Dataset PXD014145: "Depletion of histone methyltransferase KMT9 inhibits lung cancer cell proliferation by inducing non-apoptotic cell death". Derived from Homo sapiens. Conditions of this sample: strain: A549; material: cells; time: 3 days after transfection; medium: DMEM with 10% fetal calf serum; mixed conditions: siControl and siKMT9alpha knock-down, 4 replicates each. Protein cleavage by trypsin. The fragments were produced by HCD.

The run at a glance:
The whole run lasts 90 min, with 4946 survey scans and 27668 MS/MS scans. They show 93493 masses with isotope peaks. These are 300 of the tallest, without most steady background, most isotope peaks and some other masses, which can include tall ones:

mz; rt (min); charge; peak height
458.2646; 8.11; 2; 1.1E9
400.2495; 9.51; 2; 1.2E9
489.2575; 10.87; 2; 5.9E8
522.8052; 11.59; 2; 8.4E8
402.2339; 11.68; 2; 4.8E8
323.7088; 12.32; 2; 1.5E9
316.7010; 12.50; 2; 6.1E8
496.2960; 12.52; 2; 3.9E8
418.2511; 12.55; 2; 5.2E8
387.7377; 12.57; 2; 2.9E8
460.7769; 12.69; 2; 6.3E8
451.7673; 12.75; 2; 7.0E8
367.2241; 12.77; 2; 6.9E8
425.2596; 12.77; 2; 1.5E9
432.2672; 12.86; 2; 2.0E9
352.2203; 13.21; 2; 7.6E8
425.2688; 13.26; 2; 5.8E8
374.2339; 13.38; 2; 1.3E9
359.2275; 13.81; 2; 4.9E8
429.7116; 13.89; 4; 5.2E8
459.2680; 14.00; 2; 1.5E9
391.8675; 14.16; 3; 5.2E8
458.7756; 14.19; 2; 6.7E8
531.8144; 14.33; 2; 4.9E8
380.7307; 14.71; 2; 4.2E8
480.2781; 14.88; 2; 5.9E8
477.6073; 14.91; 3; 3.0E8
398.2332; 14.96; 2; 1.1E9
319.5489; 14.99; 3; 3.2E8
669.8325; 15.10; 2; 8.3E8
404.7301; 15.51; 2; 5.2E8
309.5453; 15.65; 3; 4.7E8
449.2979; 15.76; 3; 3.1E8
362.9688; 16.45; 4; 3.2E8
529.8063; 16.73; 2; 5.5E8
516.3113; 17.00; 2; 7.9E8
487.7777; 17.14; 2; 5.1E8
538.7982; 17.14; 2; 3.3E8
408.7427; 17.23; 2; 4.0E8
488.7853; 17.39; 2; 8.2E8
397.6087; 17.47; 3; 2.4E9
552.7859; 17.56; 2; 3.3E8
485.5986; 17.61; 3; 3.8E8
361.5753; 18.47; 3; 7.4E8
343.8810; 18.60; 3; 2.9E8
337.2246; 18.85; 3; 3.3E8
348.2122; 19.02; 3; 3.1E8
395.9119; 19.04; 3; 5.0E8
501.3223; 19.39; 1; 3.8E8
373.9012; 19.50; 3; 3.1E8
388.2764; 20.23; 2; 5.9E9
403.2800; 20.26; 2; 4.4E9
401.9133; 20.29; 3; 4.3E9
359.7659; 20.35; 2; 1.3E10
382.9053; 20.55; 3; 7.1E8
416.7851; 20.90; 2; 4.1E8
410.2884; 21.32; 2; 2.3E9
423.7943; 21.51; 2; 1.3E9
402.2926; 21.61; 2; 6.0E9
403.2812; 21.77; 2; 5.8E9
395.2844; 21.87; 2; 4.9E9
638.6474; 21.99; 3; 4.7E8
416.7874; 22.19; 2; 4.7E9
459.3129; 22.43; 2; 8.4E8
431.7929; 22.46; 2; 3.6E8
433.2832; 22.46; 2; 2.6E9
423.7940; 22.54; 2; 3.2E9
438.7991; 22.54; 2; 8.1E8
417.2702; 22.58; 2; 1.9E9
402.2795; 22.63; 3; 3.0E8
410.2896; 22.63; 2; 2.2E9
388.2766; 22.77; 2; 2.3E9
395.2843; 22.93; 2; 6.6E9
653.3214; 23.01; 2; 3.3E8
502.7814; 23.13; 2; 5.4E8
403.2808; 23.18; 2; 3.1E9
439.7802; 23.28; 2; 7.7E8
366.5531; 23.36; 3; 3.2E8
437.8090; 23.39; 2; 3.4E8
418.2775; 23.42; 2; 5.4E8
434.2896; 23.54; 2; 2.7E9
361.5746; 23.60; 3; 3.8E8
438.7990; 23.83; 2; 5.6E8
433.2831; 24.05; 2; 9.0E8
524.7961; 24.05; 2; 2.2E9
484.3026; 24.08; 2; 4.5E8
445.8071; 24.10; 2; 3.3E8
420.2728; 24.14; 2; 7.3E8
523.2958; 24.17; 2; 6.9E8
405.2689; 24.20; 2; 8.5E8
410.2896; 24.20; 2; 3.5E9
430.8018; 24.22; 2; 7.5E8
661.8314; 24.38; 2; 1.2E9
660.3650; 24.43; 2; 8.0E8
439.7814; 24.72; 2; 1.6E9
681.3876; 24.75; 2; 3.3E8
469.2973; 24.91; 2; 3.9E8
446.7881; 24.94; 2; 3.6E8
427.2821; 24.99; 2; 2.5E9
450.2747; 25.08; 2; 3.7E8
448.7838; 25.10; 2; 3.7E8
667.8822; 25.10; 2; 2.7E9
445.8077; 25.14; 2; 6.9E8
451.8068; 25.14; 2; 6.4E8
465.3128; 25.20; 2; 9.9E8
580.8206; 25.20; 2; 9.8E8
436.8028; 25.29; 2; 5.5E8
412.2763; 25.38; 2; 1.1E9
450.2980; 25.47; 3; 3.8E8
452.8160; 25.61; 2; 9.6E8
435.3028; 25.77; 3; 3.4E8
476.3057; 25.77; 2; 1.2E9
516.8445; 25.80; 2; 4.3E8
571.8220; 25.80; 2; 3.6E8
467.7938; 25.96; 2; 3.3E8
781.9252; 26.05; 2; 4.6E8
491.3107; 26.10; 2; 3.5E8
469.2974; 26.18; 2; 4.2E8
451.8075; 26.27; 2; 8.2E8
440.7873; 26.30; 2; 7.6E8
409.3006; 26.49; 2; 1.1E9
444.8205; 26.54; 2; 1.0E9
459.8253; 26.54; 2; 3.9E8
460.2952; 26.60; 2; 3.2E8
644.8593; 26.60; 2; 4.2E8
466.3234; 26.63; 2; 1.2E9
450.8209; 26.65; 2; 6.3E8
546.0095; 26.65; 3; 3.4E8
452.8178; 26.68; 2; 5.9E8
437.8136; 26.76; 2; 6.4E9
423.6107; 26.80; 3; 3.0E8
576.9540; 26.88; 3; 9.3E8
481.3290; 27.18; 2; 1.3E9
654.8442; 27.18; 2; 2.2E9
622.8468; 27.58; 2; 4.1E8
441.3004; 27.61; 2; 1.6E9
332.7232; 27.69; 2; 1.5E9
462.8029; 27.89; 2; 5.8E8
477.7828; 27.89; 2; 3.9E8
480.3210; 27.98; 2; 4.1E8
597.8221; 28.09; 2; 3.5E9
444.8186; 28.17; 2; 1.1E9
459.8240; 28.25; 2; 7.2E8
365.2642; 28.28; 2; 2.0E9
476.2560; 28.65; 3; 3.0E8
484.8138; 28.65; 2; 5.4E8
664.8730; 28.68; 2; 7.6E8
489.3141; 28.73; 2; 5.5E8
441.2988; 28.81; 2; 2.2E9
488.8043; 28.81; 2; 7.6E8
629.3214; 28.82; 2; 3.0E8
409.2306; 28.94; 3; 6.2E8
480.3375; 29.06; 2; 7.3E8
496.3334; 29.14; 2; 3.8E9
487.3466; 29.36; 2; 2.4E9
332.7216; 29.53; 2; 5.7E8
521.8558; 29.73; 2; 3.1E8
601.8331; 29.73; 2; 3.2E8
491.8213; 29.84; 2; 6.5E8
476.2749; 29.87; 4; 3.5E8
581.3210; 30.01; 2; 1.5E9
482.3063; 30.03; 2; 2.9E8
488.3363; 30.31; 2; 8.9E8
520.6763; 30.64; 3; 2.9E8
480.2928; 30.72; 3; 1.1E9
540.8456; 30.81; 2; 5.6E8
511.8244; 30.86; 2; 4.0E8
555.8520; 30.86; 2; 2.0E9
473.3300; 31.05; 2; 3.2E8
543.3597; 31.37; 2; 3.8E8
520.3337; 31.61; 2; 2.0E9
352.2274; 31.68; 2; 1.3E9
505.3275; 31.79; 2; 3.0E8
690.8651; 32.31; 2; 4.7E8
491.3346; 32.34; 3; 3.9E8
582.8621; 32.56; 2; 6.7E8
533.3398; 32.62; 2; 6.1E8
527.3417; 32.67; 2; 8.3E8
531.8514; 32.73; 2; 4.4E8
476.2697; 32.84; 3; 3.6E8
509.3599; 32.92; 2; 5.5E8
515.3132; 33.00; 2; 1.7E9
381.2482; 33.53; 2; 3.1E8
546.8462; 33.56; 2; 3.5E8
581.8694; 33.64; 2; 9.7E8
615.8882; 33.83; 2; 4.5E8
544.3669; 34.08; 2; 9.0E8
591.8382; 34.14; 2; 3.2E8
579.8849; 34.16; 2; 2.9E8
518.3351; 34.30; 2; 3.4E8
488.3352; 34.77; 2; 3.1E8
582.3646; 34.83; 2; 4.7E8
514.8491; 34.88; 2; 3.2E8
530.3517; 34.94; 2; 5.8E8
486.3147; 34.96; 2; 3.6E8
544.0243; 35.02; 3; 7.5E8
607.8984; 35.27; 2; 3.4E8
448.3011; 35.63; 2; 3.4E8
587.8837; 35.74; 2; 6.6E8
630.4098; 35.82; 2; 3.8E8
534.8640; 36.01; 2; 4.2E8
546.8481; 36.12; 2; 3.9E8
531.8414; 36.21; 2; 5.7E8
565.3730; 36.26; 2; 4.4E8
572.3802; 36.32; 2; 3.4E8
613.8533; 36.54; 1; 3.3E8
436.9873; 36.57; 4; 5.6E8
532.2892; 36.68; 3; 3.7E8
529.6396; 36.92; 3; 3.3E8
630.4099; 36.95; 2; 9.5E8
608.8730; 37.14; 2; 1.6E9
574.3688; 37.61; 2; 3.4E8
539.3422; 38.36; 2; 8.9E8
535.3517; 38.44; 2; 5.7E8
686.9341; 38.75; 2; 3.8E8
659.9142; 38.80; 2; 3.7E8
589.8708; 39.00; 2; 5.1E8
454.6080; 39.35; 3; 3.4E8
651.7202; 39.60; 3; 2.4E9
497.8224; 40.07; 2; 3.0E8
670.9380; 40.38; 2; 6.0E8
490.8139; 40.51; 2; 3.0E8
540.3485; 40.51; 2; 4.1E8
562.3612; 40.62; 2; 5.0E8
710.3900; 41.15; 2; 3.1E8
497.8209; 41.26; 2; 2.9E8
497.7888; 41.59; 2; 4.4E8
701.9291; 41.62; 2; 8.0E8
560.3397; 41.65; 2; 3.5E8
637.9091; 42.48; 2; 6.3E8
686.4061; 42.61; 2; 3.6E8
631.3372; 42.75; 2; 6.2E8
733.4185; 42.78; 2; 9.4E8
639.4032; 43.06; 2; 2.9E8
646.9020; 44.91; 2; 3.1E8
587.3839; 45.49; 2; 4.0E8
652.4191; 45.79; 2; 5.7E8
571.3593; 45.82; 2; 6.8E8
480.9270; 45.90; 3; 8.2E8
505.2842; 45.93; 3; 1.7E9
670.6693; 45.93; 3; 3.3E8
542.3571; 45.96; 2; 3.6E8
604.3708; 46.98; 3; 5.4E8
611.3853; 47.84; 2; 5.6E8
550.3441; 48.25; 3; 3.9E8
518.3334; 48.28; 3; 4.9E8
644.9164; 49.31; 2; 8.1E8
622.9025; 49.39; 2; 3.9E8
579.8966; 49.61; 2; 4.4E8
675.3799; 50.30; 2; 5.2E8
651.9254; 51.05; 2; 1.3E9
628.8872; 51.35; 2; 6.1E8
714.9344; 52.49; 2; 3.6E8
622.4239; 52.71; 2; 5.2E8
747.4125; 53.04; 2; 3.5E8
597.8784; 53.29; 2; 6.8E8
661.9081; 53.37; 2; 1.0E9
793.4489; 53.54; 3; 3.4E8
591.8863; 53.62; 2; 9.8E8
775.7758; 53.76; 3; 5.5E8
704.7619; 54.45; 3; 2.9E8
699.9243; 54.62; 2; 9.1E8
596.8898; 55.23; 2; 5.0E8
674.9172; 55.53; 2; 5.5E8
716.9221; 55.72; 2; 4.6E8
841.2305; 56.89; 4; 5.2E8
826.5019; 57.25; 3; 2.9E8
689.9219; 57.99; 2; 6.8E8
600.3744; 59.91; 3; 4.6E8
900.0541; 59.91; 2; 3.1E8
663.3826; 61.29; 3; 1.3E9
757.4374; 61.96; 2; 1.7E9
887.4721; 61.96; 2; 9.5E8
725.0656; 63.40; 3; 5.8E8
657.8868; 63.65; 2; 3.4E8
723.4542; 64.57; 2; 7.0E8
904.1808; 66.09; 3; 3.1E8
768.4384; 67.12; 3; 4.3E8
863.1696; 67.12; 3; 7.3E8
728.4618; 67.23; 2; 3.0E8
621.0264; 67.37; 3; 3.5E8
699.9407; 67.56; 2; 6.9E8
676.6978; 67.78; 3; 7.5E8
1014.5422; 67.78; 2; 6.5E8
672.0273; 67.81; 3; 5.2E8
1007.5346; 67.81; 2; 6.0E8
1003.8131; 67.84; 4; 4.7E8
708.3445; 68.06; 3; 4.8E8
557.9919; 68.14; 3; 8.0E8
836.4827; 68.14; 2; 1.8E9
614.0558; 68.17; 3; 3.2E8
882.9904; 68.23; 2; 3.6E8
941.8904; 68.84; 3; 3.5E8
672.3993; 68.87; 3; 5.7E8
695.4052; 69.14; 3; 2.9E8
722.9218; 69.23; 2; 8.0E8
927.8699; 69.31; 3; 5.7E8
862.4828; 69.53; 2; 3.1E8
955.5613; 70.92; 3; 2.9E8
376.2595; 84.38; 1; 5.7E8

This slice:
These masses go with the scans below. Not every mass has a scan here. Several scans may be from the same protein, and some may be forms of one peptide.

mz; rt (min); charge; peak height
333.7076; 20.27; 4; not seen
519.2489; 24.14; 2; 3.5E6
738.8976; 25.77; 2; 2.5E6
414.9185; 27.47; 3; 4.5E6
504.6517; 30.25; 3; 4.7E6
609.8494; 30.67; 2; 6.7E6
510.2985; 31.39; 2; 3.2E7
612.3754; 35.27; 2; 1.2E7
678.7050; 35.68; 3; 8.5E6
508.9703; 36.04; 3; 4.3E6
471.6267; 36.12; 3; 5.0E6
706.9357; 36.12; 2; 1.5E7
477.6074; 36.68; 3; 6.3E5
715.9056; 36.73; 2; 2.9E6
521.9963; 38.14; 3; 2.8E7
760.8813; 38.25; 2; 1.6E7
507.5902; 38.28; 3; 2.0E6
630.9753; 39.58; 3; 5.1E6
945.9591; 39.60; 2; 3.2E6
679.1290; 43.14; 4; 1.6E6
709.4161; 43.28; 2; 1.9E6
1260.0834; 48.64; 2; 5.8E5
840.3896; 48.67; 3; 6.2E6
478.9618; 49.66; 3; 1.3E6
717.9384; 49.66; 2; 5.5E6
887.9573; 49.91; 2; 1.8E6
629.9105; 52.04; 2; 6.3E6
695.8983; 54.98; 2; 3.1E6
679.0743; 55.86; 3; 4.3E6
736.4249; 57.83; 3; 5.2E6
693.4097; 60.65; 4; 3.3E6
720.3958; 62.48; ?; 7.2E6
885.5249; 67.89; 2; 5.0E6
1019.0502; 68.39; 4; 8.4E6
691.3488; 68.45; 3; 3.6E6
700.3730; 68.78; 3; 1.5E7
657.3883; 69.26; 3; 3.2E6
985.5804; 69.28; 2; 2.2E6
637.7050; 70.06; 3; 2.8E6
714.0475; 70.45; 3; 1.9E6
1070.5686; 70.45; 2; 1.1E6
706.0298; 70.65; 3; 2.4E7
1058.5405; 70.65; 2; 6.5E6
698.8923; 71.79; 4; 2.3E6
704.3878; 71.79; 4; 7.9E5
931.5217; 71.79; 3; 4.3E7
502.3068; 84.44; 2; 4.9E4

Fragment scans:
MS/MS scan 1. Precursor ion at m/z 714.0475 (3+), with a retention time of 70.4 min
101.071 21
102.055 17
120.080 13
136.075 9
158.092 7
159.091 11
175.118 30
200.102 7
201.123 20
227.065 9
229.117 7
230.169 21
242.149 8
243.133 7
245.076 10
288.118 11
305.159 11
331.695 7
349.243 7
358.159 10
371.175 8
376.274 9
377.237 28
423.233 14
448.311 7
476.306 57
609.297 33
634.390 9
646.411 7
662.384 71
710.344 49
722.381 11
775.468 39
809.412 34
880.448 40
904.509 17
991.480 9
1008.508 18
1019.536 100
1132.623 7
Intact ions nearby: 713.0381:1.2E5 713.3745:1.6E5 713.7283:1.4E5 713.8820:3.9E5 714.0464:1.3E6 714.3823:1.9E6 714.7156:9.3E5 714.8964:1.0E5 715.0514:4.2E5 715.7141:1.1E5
Annotation:
y1 175.118
y3 423.233
y5 609.297
y6 710.344
y7 809.412
y8 880.448
y9 1008.508
b1 377.237
b2 476.306
b3 662.384
b4 775.468
b5 904.509
b6 1019.536
b7 1132.623
y1-17 158.092
y2-17 305.159
y9-17 991.480
a1 349.243
a2 448.311
a3 634.390
QA internal 200.102
VT internal 201.123
ED-18 internal 227.065
DI internal 229.117
IQ internal 242.149
LE internal 243.133
ED internal 245.076
TGE internal 288.118
LED internal 358.159
Q immonium 101.071
E immonium 102.055
F immonium 120.080
W immonium 159.091
tag ion 230.169
Best match: (tmt)-FVWLEDIQAVTGETFR
Posterior probability: 0.99
Protein: Nuclear exosome regulator NRDE2 (NRDE2, Q9H7Z3)

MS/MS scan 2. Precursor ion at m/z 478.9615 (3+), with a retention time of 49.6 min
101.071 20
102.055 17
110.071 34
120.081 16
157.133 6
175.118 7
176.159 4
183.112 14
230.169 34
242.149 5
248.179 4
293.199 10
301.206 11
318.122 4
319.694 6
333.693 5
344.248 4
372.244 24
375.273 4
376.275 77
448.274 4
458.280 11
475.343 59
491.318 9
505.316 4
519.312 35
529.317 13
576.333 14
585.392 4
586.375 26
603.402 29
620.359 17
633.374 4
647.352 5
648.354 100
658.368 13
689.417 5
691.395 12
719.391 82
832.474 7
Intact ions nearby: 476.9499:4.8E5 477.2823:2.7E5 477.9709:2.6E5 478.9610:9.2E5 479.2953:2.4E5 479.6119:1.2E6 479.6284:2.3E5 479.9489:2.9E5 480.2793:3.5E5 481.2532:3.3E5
Annotation:
y1 376.275
y2 475.343
y3 603.402
b1 301.206
b2 372.244
b3 519.312
b4 648.354
b5 719.391
b6 832.474
y3-18 585.392
y3-17 586.375
a2 344.248
a3 491.318
a4 620.359
a5 691.395
LQ internal 242.149
Q immonium 101.071
E immonium 102.055
F immonium 120.081
tag ion 230.169
Best match: (tmt)-AAFEALQVK(tmt)
Posterior probability: 0.99
Protein: E3 ubiquitin-protein ligase LRSAM1 (LRSAM1, Q6UWE0)

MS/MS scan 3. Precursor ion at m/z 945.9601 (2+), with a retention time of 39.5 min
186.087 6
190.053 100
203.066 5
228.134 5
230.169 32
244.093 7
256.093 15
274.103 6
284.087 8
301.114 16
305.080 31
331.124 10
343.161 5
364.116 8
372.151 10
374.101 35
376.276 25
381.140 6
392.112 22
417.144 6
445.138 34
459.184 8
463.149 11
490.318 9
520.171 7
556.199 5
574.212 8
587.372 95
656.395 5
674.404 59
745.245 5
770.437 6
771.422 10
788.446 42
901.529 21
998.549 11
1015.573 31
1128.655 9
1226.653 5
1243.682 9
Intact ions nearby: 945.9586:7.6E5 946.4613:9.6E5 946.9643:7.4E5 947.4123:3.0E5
Annotation:
y1 376.276
y2 490.318
y3 587.372
y4 674.404
y5 788.446
y6 901.529
y7 1015.573
y8 1128.655
y9 1243.682
b1 190.053
b2 305.080
b3 392.112
b4 463.149
b5 520.171
y4-18 656.395
y5-18 770.437
y5-17 771.422
y7-17 998.549
y9-17 1226.653
b3-18 374.101
b4-18 445.138
b7-18 745.245
a3 364.116
GQ internal 186.087
DS internal 203.066
IN internal 228.134
QD internal 244.093
DSA-18 internal 256.093
DSA internal 274.103
GQD internal 301.114
DSAG internal 331.124
DIN internal 343.161
AGQD internal 372.151
tag ion 230.169
Best match: (ac)-M(ox)DSAGQDINLNSPNK(tmt)
Posterior probability: 0.99
Protein: Tumor protein D54 (TPD52L2, O43399)

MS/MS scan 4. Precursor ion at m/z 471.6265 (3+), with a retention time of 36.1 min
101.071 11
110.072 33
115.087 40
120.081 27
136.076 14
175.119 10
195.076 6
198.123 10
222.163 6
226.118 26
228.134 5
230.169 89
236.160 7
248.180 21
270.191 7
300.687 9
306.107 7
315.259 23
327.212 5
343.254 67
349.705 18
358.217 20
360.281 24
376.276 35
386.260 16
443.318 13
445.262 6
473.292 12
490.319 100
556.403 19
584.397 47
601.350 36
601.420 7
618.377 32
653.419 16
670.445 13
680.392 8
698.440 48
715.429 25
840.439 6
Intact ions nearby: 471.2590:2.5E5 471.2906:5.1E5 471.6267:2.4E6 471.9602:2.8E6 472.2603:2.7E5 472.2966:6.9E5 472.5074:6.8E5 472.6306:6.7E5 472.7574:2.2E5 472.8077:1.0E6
Annotation:
y1 376.276
y2 490.319
y3 618.377
y4 715.429
y4^2 358.217
b1 343.254
b3 584.397
b4 698.440
y2-17 473.292
y3-17 601.350
y4-17^2 349.705
a1 315.259
a2 443.318
a3 556.403
a4 670.445
PQ-28 internal 198.123
PQ internal 226.118
IN internal 228.134
Q immonium 101.071
tag ion 230.169
Best match: (tmt)-IQINPQNK(tmt)
Posterior probability: 0.99
Protein: Dolichyl-diphosphooligosaccharide--protein glycosyltransferase subunit DAD1 (DAD1, P61803)

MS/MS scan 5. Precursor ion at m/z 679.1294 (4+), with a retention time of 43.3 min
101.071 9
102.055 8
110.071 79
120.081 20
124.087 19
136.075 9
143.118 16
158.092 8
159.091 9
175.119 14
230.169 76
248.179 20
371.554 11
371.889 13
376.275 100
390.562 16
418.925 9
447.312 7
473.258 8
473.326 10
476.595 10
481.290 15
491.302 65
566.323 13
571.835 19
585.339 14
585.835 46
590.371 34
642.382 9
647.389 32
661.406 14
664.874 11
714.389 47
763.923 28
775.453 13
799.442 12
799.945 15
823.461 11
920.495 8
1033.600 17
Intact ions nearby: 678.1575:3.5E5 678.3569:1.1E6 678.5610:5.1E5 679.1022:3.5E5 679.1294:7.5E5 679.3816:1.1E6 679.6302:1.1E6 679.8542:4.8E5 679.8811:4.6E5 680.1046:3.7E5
Annotation:
y1 376.275
y2 491.302
y3 590.371
y4 661.406
y5 775.453
b5 823.461
b7 1033.600
b8^2 585.835
b10^2 714.389
b10^3 476.595
b11^2 763.923
b12^2 799.442
b15^2 920.495
Q immonium 101.071
H immonium 110.071
W immonium 159.091
tag ion 230.169
b12^2 13C 799.945
Best match: (tmt)-IHQNTPLHWAVAAGNVNAVDK(tmt)
Posterior probability: 0.99
Protein: Palmitoyltransferase ZDHHC13 (ZDHHC13, Q8IUH4)

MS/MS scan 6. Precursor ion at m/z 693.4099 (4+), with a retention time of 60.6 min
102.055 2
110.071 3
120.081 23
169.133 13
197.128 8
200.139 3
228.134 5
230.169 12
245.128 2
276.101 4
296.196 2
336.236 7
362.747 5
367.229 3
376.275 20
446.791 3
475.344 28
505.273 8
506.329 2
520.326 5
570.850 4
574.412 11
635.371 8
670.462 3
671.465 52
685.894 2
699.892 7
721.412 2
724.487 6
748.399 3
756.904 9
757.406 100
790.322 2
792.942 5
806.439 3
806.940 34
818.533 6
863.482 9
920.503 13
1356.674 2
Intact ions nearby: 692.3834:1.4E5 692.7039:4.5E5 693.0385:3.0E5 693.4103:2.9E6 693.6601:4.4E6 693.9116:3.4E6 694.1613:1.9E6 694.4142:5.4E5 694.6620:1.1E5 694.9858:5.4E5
Annotation:
y1 376.275
y2 475.344
y3 574.412
y4 671.465
y4^2 336.236
y5 818.533
b1 367.229
b2 724.487
b2^2 362.747
b4^2 446.791
b5^2 520.326
b6^2 570.850
b7^2 635.371
b8^2 699.892
b9^2 757.406
b9^3 505.273
b10^2 806.940
b11^2 863.482
b12^2 920.503
b9-18^2 748.399
PV-28 internal 169.133
PV internal 197.128
LN-28 internal 200.139
LN internal 228.134
FP internal 245.128
PVV internal 296.196
E immonium 102.055
H immonium 110.071
F immonium 120.081
tag ion 230.169
Best match: (tmt)-HK(tmt)PAFTEEDVLNIFPVVK(tmt)
Posterior probability: 0.99
Protein: Clustered mitochondria protein homolog (CLUH, O75153)

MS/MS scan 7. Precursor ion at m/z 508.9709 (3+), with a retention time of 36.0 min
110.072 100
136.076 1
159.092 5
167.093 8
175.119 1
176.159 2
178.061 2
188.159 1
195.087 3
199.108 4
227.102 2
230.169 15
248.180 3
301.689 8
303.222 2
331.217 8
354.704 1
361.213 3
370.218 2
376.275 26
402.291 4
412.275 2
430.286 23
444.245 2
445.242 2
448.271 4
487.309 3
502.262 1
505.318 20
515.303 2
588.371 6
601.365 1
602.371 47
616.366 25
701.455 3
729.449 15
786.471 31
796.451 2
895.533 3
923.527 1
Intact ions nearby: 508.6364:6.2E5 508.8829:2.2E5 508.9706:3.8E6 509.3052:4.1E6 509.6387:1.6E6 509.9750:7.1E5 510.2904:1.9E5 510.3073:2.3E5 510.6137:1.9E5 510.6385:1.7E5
Annotation:
y1 376.275
y2 505.318
y3 602.371
y3^2 301.689
y4^2 370.218
y5 796.451
b1 331.217
b2 430.286
b3 616.366
b4 729.449
b5 786.471
b6 923.527
y2-18 487.309
y4-18^2 361.213
b2-18 412.275
a1 303.222
a2 402.291
a3 588.371
a4 701.455
a6 895.533
GH-28 internal 167.093
GH internal 195.087
PE-28 internal 199.108
PE internal 227.102
H immonium 110.072
W immonium 159.092
tag ion 230.169
Best match: (tmt)-TVWLGHPEK(tmt)
Posterior probability: 0.99
Protein: Probable phospholipid-transporting ATPase IIA (ATP9A, O75110)

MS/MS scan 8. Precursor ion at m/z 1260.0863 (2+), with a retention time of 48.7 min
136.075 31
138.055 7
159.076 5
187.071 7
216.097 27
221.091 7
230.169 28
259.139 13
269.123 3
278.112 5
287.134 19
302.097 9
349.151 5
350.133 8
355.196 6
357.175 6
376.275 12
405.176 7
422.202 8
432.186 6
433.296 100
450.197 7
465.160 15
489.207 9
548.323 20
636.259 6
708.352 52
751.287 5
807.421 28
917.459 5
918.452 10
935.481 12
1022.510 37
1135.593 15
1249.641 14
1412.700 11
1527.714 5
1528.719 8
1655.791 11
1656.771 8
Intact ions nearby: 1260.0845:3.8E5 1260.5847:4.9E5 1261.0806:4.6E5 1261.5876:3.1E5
Annotation:
y1 376.275
y2 433.296
y3 548.323
y4 708.352
y5 807.421
y6 935.481
y7 1022.510
y8 1135.593
y9 1249.641
y10 1412.700
y11 1527.714
y13 1655.791
b2 159.076
b3 216.097
b4 287.134
b5 450.197
b7 636.259
b8 751.287
y6-17 918.452
b4-18 269.123
b5-18 432.186
b6-18 489.207
a4 259.139
a5 422.202
GE internal 187.071
YG internal 221.091
YN internal 278.112
GED internal 302.097
GGAY internal 349.151
YGE internal 350.133
DLGA internal 357.175
YGED internal 465.160
Y immonium 136.075
tag ion 230.169
y11 13C 1528.719
Best match: TGGAYGEDLGADYNLSQVC(cam)DGK(tmt)
Posterior probability: 0.99
Protein: Fatty acid synthase (FASN, P49327)

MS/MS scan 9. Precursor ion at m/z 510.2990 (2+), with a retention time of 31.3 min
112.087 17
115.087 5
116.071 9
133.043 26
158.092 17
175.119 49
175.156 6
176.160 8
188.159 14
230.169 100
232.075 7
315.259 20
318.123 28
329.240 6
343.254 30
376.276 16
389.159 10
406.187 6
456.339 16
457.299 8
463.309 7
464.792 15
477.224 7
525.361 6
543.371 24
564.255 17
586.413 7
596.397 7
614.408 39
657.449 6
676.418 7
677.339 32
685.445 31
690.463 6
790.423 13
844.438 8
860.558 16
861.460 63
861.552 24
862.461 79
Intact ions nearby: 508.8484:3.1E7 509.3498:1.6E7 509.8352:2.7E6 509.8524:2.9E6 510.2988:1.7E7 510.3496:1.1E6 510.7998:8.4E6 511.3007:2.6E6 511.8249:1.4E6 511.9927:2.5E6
Annotation:
y1 175.119
y3 406.187
y4 477.224
y5 564.255
y6 677.339
b1 343.254
b2 456.339
b3 543.371
b4 614.408
b5 685.445
y1-17 158.092
y2-17 318.123
y3-17 389.159
b3-18 525.361
b4-18 596.397
a1 315.259
a4 586.413
a5 657.449
AC(cam) internal 232.075
R-17 immonium 112.087
C(cam) immonium 133.043
tag ion 230.169
Best match: (tmt)-LLSAAC(cam)R
Posterior probability: 0.99
Protein: Fatty acid synthase (FASN, P49327) (or a close relative)

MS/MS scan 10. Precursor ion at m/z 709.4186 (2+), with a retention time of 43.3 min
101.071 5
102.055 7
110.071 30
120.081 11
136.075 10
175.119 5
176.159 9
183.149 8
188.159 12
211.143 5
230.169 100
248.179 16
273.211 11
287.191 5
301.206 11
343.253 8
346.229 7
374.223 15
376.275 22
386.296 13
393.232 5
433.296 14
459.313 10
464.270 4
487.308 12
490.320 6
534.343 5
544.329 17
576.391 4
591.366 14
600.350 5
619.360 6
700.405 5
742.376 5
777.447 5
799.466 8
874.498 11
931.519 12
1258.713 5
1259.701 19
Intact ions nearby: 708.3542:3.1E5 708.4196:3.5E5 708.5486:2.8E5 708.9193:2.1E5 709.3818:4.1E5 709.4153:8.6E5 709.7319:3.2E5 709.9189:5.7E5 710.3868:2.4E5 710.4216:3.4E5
Annotation:
y1 376.275
y2 433.296
y3 534.343
y4 591.366
y5 777.447
y6 874.498
y7 931.519
b1 287.191
b2 374.223
b3 487.308
b4 544.329
a2 346.229
a3 459.313
precursor-18^2 700.405
tag ion 230.169
Best match: (tmt)-GSLGPWGTGK(tmt)
Posterior probability: 0.90
Protein: SH3 and PX domain-containing protein 2B (SH3PXD2B, A1X283)

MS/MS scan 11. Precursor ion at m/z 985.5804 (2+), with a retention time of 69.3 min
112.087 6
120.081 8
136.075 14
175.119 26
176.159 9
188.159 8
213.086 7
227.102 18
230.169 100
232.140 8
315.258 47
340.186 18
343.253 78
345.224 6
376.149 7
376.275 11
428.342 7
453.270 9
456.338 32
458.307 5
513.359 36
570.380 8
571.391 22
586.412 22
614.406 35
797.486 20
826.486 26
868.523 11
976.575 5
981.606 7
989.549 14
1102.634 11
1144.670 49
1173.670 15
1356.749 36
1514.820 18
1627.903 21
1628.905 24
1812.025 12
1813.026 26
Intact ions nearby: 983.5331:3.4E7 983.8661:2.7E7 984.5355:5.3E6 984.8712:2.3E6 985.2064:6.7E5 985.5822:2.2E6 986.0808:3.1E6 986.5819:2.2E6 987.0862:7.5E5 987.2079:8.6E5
Annotation:
y1 175.119
y2 232.140
y3 345.224
y4 458.307
y5 571.391
y7 797.486
y8 868.523
y9 981.606
y10 1144.670
y12 1356.749
y14 1514.820
y15 1627.903
b1 343.253
b2 456.338
b3 513.359
b4 614.406
b6 826.486
b7 989.549
b8 1102.634
b9 1173.670
a1 315.258
a2 428.342
a4 586.412
precursor-18^2 976.575
PD internal 213.086
PE internal 227.102
PEL internal 340.186
PDY internal 376.149
PELL internal 453.270
R-17 immonium 112.087
Y immonium 136.075
tag ion 230.169
y15 13C 1628.905
Best match: (tmt)-ILGTPDYLAPELLLGR
Posterior probability: 0.99
Protein: Serine/threonine-protein kinase greatwall (MASTL, Q96GX5)

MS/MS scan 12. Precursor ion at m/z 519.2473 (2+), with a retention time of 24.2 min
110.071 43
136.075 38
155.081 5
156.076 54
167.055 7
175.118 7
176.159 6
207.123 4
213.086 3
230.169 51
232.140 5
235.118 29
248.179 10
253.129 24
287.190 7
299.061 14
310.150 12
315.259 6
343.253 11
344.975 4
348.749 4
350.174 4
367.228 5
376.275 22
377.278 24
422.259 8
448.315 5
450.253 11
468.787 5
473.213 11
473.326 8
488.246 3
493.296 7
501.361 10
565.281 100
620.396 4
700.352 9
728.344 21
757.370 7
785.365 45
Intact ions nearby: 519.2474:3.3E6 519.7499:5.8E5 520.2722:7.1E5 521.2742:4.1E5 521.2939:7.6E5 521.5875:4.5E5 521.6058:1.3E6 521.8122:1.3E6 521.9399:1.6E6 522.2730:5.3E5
Annotation:
y1 156.076
y2 253.129
y3 310.150
y4 473.213
b1 287.190
b2 450.253
b3 565.281
b4 728.344
b5 785.365
y2-18 235.118
a2 422.259
a4 700.352
a5 757.370
GP internal 155.081
H immonium 110.071
Y immonium 136.075
tag ion 230.169
Best match: (tmt)-GYDYGPH
Posterior probability: 0.99
Protein: Fatty acid synthase (FASN, P49327)

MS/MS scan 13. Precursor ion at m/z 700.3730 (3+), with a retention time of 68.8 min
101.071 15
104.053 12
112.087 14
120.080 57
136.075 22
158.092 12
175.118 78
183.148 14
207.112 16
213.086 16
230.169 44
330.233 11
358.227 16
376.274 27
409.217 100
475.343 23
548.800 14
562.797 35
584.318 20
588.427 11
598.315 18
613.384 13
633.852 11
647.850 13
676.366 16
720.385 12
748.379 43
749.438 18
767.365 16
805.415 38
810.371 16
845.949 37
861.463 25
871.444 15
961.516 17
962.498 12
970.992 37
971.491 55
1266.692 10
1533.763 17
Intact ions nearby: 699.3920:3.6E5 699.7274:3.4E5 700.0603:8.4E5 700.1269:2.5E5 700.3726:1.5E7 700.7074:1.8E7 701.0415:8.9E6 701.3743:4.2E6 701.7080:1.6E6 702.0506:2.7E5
Annotation: no assignments
Best match: no confident match

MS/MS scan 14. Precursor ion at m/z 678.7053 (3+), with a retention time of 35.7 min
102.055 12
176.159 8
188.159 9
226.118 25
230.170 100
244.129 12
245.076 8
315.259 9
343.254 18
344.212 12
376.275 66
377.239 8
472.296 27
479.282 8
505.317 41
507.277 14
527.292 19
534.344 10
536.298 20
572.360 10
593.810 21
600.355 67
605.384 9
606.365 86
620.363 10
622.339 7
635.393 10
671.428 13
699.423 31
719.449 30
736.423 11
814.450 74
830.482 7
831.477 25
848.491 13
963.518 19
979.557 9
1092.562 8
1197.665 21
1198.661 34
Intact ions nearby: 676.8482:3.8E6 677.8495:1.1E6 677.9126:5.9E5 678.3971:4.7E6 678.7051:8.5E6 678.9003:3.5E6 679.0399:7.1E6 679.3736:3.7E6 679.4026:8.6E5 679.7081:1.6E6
Annotation:
y1 376.275
y2 505.317
y3 606.365
y4 719.449
y5 848.491
y6 963.518
y7 1092.562
b7^2 536.298
b8^2 593.810
y5-18 830.482
b7-18^2 527.292
VDK(tmt) internal 572.360
E immonium 102.055
tag ion 230.170
Best match: IEQVDK(tmt)EDEITEK(tmt)
Posterior probability: 0.99
Protein: Nucleolar protein 58 (NOP58, Q9Y2X3)

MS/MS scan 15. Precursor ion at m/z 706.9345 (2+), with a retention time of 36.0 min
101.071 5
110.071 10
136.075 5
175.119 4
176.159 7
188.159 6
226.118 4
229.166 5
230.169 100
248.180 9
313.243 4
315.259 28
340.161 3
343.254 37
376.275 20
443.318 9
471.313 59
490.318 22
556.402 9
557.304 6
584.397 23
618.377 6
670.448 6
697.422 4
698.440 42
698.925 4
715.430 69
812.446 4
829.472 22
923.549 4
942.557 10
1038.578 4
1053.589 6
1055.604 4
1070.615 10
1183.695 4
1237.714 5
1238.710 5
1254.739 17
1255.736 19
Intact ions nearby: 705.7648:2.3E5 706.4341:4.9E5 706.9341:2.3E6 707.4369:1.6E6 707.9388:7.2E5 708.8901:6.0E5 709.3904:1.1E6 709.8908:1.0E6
Same neutral mass as scan 4, at another charge and at about the same time. Shared peaks include that scan's b1, b3, b4, y1, y2, y3 and y4.
Annotation:
y1 376.275
y2 490.318
y3 618.377
y4 715.430
y5 829.472
y6 942.557
y7 1070.615
b1 343.254
b2 471.313
b3 584.397
b4 698.440
b6 923.549
y4-18 697.422
y5-17 812.446
y7-17 1053.589
a1 315.259
a2 443.318
a3 556.402
a4 670.448
PQ internal 226.118
NPQ internal 340.161
Q immonium 101.071
tag ion 230.169
Best match: (tmt)-IQINPQNK(tmt)
Posterior probability: 0.99
Protein: Dolichyl-diphosphooligosaccharide--protein glycosyltransferase subunit DAD1 (DAD1, P61803)

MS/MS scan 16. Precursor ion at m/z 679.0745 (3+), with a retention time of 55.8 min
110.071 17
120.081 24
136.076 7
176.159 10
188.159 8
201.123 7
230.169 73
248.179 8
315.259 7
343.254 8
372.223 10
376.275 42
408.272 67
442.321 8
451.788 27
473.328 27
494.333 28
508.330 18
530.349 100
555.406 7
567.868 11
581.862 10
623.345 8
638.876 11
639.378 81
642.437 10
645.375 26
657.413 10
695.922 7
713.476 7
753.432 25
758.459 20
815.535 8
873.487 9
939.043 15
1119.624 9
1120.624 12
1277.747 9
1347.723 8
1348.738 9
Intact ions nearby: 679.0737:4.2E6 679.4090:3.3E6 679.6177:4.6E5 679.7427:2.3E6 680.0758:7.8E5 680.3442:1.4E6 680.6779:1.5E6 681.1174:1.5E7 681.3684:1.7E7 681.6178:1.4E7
Annotation:
y1 376.275
y2 473.328
y3 530.349
y4 645.375
y5 758.459
y6 873.487
b1 343.254
b3 815.535
b3^2 408.272
b4^2 451.788
b5^2 508.330
b6^2 581.862
b7 1277.747
b7^2 639.378
b8^2 695.922
b9^2 753.432
a1 315.259
SL internal 201.123
F immonium 120.081
tag ion 230.169
Best match: (tmt)-LK(tmt)DSLFDLDGPK(tmt)
Posterior probability: 0.99
Protein: PHD finger protein 23 (PHF23, Q9BUL5)

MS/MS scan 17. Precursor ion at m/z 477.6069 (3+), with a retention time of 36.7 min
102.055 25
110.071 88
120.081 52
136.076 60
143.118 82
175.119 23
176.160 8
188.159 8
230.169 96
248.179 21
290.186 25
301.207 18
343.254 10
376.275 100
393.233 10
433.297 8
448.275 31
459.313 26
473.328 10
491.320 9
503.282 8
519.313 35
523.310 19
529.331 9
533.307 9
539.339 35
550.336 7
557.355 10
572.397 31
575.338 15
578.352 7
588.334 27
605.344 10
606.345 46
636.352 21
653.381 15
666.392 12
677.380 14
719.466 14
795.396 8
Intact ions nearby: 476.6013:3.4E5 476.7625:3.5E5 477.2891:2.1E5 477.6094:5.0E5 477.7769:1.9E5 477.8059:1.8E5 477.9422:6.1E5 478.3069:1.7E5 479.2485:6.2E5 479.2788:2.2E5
Annotation:
y1 376.275
y2 539.339
y3 653.381
b1 301.207
b2 448.275
b3 519.313
b4 606.345
b5 677.380
y3-17 636.352
b4-18 588.334
a3 491.320
a4 578.352
F immonium 120.081
Y immonium 136.076
tag ion 230.169
Best match: (tmt)-AFASATNYK(tmt)
Posterior probability: 0.99
Protein: Zinc finger protein 143 (ZNF143, P52747)

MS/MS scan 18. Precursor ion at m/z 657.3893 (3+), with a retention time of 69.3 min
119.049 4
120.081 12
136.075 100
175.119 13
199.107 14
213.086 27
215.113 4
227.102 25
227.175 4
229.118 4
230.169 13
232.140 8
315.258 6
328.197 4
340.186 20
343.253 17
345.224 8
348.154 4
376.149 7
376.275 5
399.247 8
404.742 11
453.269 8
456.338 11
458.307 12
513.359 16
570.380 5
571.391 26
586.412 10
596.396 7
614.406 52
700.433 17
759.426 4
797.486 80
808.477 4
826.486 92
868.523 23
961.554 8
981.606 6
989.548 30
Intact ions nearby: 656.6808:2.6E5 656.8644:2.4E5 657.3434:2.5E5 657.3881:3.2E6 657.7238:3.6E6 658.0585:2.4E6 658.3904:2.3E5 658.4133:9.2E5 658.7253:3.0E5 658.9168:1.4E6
The same neutral mass as scan 11, in a different charge state and at about the same time. Recurring here: scan 11's y1, y2, y3, y4, y5, y7, y8 and y9.
Annotation:
y1 175.119
y2 232.140
y3 345.224
y4 458.307
y5 571.391
y6 700.433
y7 797.486
y7^2 399.247
y8 868.523
y9 981.606
b1 343.253
b2 456.338
b3 513.359
b4 614.406
b6 826.486
b7 989.548
y2-17 215.113
y3-17 328.197
b4-18 596.396
b6-18 808.477
a1 315.258
a4 586.412
a7 961.554
TP internal 199.107
PD internal 213.086
PE internal 227.102
LL internal 227.175
PEL internal 340.186
PDY internal 376.149
PELL internal 453.269
Y immonium 136.075
tag ion 230.169
Best match: (tmt)-ILGTPDYLAPELLLGR
Posterior probability: 0.99
Protein: Serine/threonine-protein kinase greatwall (MASTL, Q96GX5)

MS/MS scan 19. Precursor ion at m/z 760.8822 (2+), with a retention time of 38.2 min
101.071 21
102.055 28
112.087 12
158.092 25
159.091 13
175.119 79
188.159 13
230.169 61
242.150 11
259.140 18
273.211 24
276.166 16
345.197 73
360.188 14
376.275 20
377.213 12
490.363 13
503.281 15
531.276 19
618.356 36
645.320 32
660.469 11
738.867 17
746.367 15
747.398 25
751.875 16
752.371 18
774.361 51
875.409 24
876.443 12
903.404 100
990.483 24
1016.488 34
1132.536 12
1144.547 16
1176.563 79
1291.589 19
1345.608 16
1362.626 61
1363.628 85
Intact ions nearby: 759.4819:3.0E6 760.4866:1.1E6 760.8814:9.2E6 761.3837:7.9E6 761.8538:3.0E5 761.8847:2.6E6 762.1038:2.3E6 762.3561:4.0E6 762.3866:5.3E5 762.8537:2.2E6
Annotation:
y1 175.119
y2 276.166
y3 377.213
y5 618.356
y6 747.398
y7 876.443
y8 990.483
y9 1176.563
b1 345.197
b2 531.276
b3 645.320
b4 774.361
b5 903.404
b6 1016.488
b7 1144.547
y1-17 158.092
y2-17 259.140
y3-17 360.188
a2 503.281
a4 746.367
a5 875.409
precursor-18^2 751.875
precursor-17^2 752.371
LQ internal 242.150
Q immonium 101.071
E immonium 102.055
R-17 immonium 112.087
W immonium 159.091
tag ion 230.169
Best match: (tmt)-DWNEELQTTR
Posterior probability: 0.99
Protein: Clustered mitochondria protein homolog (CLUH, O75153)

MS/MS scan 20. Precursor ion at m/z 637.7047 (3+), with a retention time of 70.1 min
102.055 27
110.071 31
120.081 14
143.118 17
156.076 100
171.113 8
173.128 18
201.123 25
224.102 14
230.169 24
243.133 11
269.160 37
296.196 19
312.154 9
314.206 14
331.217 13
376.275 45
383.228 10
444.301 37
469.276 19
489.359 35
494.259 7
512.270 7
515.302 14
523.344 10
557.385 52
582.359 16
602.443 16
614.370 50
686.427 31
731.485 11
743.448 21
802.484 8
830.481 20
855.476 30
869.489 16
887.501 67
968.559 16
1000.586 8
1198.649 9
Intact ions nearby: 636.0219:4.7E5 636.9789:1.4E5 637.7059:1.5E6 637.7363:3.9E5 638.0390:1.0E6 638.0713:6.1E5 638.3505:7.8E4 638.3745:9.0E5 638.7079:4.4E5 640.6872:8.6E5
Annotation:
y1 156.076
y2 269.160
y4 469.276
y5 582.359
b1 331.217
b2 444.301
b3 557.385
b4 686.427
b5 743.448
b6 830.481
b7 887.501
b8 1000.586
b7-18 869.489
b10-18 1198.649
a6 802.484
GL-28 internal 143.118
GL internal 171.113
SI-28 internal 173.128
SI internal 201.123
LE internal 243.133
SII-18 internal 296.196
SII internal 314.206
E immonium 102.055
H immonium 110.071
tag ion 230.169
Best match: (tmt)-TLLEGSGLESIISIIH
Posterior probability: 0.99
Protein: Fatty acid synthase (FASN, P49327)

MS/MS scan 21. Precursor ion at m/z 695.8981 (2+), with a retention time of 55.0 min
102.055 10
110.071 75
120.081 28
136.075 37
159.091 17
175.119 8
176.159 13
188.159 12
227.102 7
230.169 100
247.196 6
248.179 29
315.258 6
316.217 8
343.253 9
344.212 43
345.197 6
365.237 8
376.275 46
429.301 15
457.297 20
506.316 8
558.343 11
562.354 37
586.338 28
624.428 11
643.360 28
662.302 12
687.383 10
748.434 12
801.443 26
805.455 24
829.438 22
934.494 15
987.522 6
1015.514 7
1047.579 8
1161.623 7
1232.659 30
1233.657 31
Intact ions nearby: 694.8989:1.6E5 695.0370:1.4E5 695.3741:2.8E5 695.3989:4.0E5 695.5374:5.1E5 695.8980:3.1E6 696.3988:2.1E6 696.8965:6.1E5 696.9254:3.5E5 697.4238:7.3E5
Annotation:
y1 376.275
y2 562.354
y3 748.434
y4 805.455
y5 934.494
y6 1047.579
b1 344.212
b2 457.297
b3 586.338
b4 643.360
b5 829.438
b6 1015.514
a1 316.217
a2 429.301
a3 558.343
a5 801.443
a6 987.522
precursor-17^2 687.383
E immonium 102.055
W immonium 159.091
tag ion 230.169
Best match: (tmt)-NLEGWWK(tmt)
Posterior probability: 0.99
Protein: SH3 and PX domain-containing protein 2B (SH3PXD2B, A1X283)

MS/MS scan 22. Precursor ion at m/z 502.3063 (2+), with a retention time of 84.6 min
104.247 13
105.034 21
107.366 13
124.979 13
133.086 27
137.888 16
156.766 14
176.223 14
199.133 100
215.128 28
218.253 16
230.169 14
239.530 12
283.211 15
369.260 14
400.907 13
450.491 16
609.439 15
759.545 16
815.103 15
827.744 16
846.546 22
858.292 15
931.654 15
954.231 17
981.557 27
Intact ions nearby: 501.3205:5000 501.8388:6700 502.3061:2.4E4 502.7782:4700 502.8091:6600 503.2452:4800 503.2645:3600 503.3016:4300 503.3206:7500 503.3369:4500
Annotation: no assignments
Best match: no reliable match

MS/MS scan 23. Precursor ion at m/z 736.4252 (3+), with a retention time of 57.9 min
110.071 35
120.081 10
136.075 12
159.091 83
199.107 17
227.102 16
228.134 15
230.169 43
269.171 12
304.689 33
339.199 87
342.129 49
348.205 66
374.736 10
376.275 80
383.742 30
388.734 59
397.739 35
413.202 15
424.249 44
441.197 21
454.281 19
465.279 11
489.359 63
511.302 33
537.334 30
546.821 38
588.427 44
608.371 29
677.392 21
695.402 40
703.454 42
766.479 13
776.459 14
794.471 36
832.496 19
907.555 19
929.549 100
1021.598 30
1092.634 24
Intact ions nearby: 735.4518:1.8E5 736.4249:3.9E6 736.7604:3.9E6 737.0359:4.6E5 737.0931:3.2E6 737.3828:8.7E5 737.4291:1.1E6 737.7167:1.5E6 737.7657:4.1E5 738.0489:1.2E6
Annotation:
y1 376.275
y2 489.359
y3 588.427
y4 703.454
y5 832.496
y6 929.549
y6^2 465.279
b2 424.249
b3 537.334
b3^2 269.171
b4 608.371
b4^2 304.689
b5 695.402
b5^2 348.205
b6 794.471
b6^2 397.739
b7 907.555
b7^2 454.281
b8 1021.598
b8^2 511.302
b9 1092.634
b9^2 546.821
b5-18 677.392
b5-18^2 339.199
b6-18 776.459
b6-18^2 388.734
a6 766.479
PE-28 internal 199.107
PE internal 227.102
LN internal 228.134
PED internal 342.129
PEDV internal 441.197
H immonium 110.071
W immonium 159.091
tag ion 230.169
Best match: (tmt)-GHIASVLNAWPEDVIK(tmt)
Posterior probability: 0.99
Protein: NADP-dependent malic enzyme (ME1, P48163)

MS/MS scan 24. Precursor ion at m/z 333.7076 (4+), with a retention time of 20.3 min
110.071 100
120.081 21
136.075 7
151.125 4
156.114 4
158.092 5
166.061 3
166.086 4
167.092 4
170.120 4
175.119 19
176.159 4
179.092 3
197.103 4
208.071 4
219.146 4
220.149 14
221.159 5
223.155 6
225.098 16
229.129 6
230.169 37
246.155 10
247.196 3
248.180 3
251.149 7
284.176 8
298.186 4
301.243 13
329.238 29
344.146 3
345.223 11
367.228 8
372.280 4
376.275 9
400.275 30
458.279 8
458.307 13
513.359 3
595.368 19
Annotation:
y1 175.119
y2 246.155
y3 345.223
y4 458.307
y5 595.368
y5^2 298.186
b1 329.238
b2 400.275
b3 513.359
y1-17 158.092
y2-17 229.129
a1 301.243
a2 372.280
SH-28 internal 197.103
HL-28 internal 223.155
SH internal 225.098
HL internal 251.149
H immonium 110.071
tag ion 230.169
Best match: (tmt)-VALSHHLVAR
Posterior probability: 0.99
Protein: Clustered mitochondria protein homolog (CLUH, O75153)

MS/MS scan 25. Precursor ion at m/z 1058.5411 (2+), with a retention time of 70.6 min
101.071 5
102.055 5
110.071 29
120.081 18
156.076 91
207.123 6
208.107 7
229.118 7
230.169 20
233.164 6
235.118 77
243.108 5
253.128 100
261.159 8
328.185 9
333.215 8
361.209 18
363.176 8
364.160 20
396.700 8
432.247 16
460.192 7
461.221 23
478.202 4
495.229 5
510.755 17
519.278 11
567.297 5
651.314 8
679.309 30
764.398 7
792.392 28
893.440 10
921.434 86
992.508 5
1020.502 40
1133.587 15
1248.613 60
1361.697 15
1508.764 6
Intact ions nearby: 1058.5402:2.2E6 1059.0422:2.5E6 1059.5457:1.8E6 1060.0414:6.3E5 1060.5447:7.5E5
Annotation:
y1 156.076
y2 253.128
y4 495.229
b1 361.209
b2 432.247
b3 519.278
b4 679.309
b5 792.392
b6 921.434
b7 1020.502
b8 1133.587
b9 1248.613
b10 1361.697
b11 1508.764
y2-18 235.118
y3-18 363.176
y3-17 364.160
y4-17 478.202
a1 333.215
a4 651.314
a5 764.398
a6 893.440
a7 992.508
EV internal 229.118
LF-28 internal 233.164
NQ internal 243.108
LF internal 261.159
VLD internal 328.185
Q immonium 101.071
E immonium 102.055
H immonium 110.071
F immonium 120.081
tag ion 230.169
Best match: (tmt)-MASC(cam)LEVLDLFLNQPH
Posterior probability: 0.99
Protein: Fatty acid synthase (FASN, P49327)

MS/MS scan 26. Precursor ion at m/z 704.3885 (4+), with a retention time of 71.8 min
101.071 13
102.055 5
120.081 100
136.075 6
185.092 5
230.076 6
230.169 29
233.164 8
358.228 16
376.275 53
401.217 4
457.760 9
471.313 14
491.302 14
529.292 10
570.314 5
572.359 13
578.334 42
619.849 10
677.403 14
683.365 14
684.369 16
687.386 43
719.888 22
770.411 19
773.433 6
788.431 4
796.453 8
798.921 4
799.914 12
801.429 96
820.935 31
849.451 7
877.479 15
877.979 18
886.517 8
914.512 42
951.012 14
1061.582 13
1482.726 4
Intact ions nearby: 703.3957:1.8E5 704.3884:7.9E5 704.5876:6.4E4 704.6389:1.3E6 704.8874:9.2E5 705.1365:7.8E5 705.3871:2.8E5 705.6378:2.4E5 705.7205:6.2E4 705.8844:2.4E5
Annotation: no assignments
Best match: no reliable match

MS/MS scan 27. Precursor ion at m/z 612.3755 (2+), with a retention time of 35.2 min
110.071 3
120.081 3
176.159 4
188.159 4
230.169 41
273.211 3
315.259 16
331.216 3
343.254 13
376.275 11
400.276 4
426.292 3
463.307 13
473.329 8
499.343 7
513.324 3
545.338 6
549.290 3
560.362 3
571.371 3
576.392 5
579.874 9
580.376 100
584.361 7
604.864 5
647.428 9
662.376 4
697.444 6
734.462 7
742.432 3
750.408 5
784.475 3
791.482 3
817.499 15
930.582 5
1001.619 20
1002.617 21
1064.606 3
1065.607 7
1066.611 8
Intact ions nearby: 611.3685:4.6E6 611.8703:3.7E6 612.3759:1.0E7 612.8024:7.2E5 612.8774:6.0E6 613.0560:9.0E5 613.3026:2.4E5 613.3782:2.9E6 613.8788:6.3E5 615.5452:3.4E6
Annotation:
y1 376.275
y2 463.307
y3 576.392
y4 647.428
y5 734.462
b1 343.254
y6-64 817.499
b2-64 426.292
b3-64 513.324
b4-64 584.361
b5-64 697.444
b6-64 784.475
a1 315.259
precursor-64^2 580.376
tag ion 230.169
Best match: (tmt)-LM(ox)SAISK(tmt)
Posterior probability: 0.99
Protein: Fatty acid synthase (FASN, P49327)

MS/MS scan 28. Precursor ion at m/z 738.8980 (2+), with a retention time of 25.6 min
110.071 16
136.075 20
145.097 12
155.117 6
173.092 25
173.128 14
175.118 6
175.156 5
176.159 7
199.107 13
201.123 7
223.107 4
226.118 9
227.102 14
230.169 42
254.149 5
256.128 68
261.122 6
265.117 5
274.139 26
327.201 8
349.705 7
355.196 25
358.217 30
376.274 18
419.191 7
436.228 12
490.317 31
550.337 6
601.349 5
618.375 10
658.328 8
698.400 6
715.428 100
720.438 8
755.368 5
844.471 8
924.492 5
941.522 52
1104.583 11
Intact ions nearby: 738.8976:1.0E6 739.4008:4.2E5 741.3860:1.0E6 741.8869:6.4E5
Annotation:
y1 376.274
y2 490.317
y3 618.375
y4 715.428
y5 844.471
y6 941.522
y7 1104.583
b2 173.092
b3 274.139
y3-17 601.349
y4-17 698.400
y6-17 924.492
b3-18 256.128
b4-18 355.196
a2 145.097
TV-28 internal 173.128
PE-28 internal 199.107
TV internal 201.123
PQ internal 226.118
PE internal 227.102
YP internal 261.122
Y immonium 136.075
tag ion 230.169
Best match: TATVYPEPQNK(tmt)
Posterior probability: 0.99
Protein: NADP-dependent malic enzyme (ME1, P48163)

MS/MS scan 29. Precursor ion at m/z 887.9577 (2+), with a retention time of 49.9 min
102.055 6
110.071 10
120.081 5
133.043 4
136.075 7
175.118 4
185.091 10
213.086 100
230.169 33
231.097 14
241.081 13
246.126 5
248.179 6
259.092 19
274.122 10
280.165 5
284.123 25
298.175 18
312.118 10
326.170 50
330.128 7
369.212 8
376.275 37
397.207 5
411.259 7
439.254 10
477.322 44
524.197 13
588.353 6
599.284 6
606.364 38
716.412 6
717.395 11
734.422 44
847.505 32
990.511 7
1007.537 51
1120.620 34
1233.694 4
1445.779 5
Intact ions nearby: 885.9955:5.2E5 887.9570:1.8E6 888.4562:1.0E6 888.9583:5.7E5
Annotation:
y1 376.275
y2 477.322
y3 606.364
y4 734.422
y5 847.505
y6 1007.537
y7 1120.620
y8 1233.694
y10 1445.779
b2 259.092
b3 330.128
y3-18 588.353
y4-18 716.412
y4-17 717.395
y6-17 990.511
b2-18 241.081
b3-18 312.118
b5-18 524.197
a1 102.055
a2 231.097
PD-28 internal 185.091
PD internal 213.086
LC(cam)-28 internal 246.126
LC(cam) internal 274.122
APD internal 284.123
PDI internal 326.170
APDI internal 397.207
PDIL internal 439.254
PDILC(cam) internal 599.284
C(cam) immonium 133.043
tag ion 230.169
Best match: EEAPDILC(cam)LQETK(tmt)
Posterior probability: 0.99
Protein: DNA repair nuclease/redox regulator APEX1 (APEX1, P27695)

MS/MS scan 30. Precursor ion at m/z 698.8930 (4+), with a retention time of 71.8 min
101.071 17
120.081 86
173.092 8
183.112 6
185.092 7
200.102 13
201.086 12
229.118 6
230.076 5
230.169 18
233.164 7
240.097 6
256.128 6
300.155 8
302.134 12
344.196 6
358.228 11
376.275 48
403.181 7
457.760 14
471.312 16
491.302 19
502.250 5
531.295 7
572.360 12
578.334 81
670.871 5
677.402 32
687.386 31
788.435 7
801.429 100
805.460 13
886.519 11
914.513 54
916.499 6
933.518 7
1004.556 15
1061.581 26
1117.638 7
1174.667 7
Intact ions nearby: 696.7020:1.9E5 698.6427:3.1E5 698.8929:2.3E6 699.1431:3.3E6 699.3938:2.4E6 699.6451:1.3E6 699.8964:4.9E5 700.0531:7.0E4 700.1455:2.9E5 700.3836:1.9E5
Annotation:
y1 376.275
y2 491.302
y3 578.334
y4 677.402
y5 805.460
y6 933.518
y7 1004.556
y8 1117.638
b1 358.228
b2 471.312
b3 572.360
b4 687.386
b5 801.429
b6 914.513
b7 1061.581
b8 1174.667
y5-17 788.435
y6-17 916.499
a6 886.519
TA internal 173.092
AQ internal 200.102
AE internal 201.086
EV internal 229.118
DN internal 230.076
AEV internal 300.155
TAE internal 302.134
TTAE internal 403.181
Q immonium 101.071
F immonium 120.081
tag ion 230.169
Best match: (tmt)-QITDNIFLTTAEVIAQQVSDK(tmt)
Posterior probability: 0.99
Protein: NADP-dependent malic enzyme (ME1, P48163)

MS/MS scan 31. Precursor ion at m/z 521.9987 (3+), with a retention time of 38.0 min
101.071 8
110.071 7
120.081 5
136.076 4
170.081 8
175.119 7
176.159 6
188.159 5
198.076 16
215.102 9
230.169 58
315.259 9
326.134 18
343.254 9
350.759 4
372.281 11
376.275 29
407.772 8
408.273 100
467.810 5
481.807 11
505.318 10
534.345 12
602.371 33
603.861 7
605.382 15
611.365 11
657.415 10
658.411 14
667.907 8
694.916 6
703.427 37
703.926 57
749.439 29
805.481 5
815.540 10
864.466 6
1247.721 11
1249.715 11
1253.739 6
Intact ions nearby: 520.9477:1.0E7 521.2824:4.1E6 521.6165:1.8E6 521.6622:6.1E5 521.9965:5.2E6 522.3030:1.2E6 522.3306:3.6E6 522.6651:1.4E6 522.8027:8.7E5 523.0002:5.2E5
Annotation:
y1 376.275
y2 505.318
y3 602.371
y4 749.439
y5 864.466
y6^2 611.365
b1 343.254
b2^2 350.759
b3 815.540
b3^2 408.273
b4^2 481.807
a1 315.259
F immonium 120.081
tag ion 230.169
Best match: (tmt)-IK(tmt)DFPEK(tmt)
Posterior probability: 0.90
Protein: Large ribosomal subunit protein mL45 (MRPL45, Q9BRJ2)

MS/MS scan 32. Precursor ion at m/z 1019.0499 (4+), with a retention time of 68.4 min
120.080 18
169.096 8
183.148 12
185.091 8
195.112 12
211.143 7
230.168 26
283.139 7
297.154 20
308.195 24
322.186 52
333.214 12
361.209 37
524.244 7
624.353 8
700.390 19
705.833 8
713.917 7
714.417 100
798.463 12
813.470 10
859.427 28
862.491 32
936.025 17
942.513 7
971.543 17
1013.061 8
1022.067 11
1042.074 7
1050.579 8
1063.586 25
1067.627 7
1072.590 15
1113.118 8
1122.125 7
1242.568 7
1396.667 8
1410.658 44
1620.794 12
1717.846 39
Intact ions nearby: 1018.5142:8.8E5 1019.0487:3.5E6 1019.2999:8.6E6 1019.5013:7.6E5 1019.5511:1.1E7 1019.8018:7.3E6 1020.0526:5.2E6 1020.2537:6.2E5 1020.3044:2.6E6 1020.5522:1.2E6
Annotation:
y2 322.186
y4 524.244
y10 1242.568
y12 1410.658
y12^2 705.833
y14 1620.794
y15 1717.846
y15^2 859.427
b1 361.209
b4 700.390
b5 813.470
b6 942.513
b8^2 714.417
b10^2 798.463
b11^2 862.491
b12^2 936.025
b13^2 971.543
b14^2 1022.067
b15^2 1072.590
b16^2 1122.125
b14-18^2 1013.061
b15-18^2 1063.586
b16-18^2 1113.118
a1 333.214
PA internal 169.096
PI-28 internal 183.148
PP internal 195.112
PI internal 211.143
PAN internal 283.139
PAQ internal 297.154
LPP internal 308.195
F immonium 120.080
tag ion 230.168
Best match: (tmt)-MPIEIEQK(tmt)PAQFATTVLPPIPANSFQLESDFR
Posterior probability: 0.99
Protein: RNA polymerase II-associated protein 3 (RPAP3, Q9H6T3)

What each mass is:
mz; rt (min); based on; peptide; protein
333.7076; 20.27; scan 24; (tmt)-VALSHHLVAR; CLUH
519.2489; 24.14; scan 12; (tmt)-GYDYGPH; FASN
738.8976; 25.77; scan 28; TATVYPEPQNK(tmt); ME1
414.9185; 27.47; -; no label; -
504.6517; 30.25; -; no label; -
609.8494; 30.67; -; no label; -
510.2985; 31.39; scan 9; (tmt)-LLSAAC(cam)R; FASN (or a close relative)
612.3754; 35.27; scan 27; (tmt)-LM(ox)SAISK(tmt); FASN
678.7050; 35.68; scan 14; IEQVDK(tmt)EDEITEK(tmt); NOP58
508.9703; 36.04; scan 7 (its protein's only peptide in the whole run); (tmt)-TVWLGHPEK(tmt); ATP9A (rests on one peptide)
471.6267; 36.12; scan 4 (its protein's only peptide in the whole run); (tmt)-IQINPQNK(tmt); DAD1 (rests on one peptide)
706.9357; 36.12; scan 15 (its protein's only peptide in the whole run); (tmt)-IQINPQNK(tmt); DAD1 (rests on one peptide)
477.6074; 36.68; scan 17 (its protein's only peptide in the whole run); (tmt)-AFASATNYK(tmt); ZNF143 (rests on one peptide)
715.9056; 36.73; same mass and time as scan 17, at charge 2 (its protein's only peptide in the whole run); (tmt)-AFASATNYK(tmt); ZNF143 (rests on one peptide)
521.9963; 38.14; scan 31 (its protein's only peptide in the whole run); (tmt)-IK(tmt)DFPEK(tmt); MRPL45 (rests on one peptide)
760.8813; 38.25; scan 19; (tmt)-DWNEELQTTR; CLUH
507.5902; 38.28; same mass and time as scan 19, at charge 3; (tmt)-DWNEELQTTR; CLUH
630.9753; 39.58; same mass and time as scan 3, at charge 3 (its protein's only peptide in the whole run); (ac)-M(ox)DSAGQDINLNSPNK(tmt); TPD52L2 (rests on one peptide)
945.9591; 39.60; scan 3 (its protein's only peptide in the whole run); (ac)-M(ox)DSAGQDINLNSPNK(tmt); TPD52L2 (rests on one peptide)
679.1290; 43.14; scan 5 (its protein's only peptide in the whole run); (tmt)-IHQNTPLHWAVAAGNVNAVDK(tmt); ZDHHC13 (rests on one peptide)
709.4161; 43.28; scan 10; (tmt)-GSLGPWGTGK(tmt); SH3PXD2B
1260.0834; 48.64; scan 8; TGGAYGEDLGADYNLSQVC(cam)DGK(tmt); FASN
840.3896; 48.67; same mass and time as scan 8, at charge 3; TGGAYGEDLGADYNLSQVC(cam)DGK(tmt); FASN
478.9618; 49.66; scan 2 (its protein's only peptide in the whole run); (tmt)-AAFEALQVK(tmt); LRSAM1 (rests on one peptide)
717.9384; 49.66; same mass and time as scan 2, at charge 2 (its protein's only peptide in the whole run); (tmt)-AAFEALQVK(tmt); LRSAM1 (rests on one peptide)
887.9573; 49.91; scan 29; EEAPDILC(cam)LQETK(tmt); APEX1
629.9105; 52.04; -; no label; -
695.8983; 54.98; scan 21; (tmt)-NLEGWWK(tmt); SH3PXD2B
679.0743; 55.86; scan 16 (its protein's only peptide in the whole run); (tmt)-LK(tmt)DSLFDLDGPK(tmt); PHF23 (rests on one peptide)
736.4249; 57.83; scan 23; (tmt)-GHIASVLNAWPEDVIK(tmt); ME1
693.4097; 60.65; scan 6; (tmt)-HK(tmt)PAFTEEDVLNIFPVVK(tmt); CLUH
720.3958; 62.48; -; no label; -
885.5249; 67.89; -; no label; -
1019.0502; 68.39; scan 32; (tmt)-MPIEIEQK(tmt)PAQFATTVLPPIPANSFQLESDFR; RPAP3
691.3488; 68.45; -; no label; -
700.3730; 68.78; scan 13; no label; -
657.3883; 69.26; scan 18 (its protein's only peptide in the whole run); (tmt)-ILGTPDYLAPELLLGR; MASTL (rests on one peptide)
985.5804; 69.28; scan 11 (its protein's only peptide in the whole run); (tmt)-ILGTPDYLAPELLLGR; MASTL (rests on one peptide)
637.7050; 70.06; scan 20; (tmt)-TLLEGSGLESIISIIH; FASN
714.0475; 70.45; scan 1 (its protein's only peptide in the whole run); (tmt)-FVWLEDIQAVTGETFR; NRDE2 (rests on one peptide)
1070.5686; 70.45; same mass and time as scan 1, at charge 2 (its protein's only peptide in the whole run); (tmt)-FVWLEDIQAVTGETFR; NRDE2 (rests on one peptide)
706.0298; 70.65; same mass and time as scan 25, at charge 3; (tmt)-MASC(cam)LEVLDLFLNQPH; FASN
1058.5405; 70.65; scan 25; (tmt)-MASC(cam)LEVLDLFLNQPH; FASN
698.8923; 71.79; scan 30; (tmt)-QITDNIFLTTAEVIAQQVSDK(tmt); ME1
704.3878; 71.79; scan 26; no label; -
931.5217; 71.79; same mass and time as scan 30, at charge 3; (tmt)-QITDNIFLTTAEVIAQQVSDK(tmt); ME1
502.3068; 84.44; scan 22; no label; -

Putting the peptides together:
- Scans 6, 19 and 24: 3 peptides of Clustered mitochondria protein homolog (CLUH, O75153). These scans cover residues 356-365, 952-969 and 1145-1154 of its 1309 residues.
- Scans 8, 9, 12, 20, 25 and 27: 6 peptides of Fatty acid synthase (FASN, P49327). These scans cover residues 998-1004, 1181-1187, 1872-1878, 2088-2103, 2450-2471 and 2483-2498 of its 2511 residues. 1 of the peptides could also come from a close relative.
- Scans 10 and 21: 2 peptides of SH3 and PX domain-containing protein 2B (SH3PXD2B, A1X283). These scans cover residues 254-260 and 822-831 of its 911 residues.
- Scans 23, 28 and 30: 3 peptides of NADP-dependent malic enzyme (ME1, P48163). These scans cover residues 131-146, 472-492 and 526-536 of its 572 residues.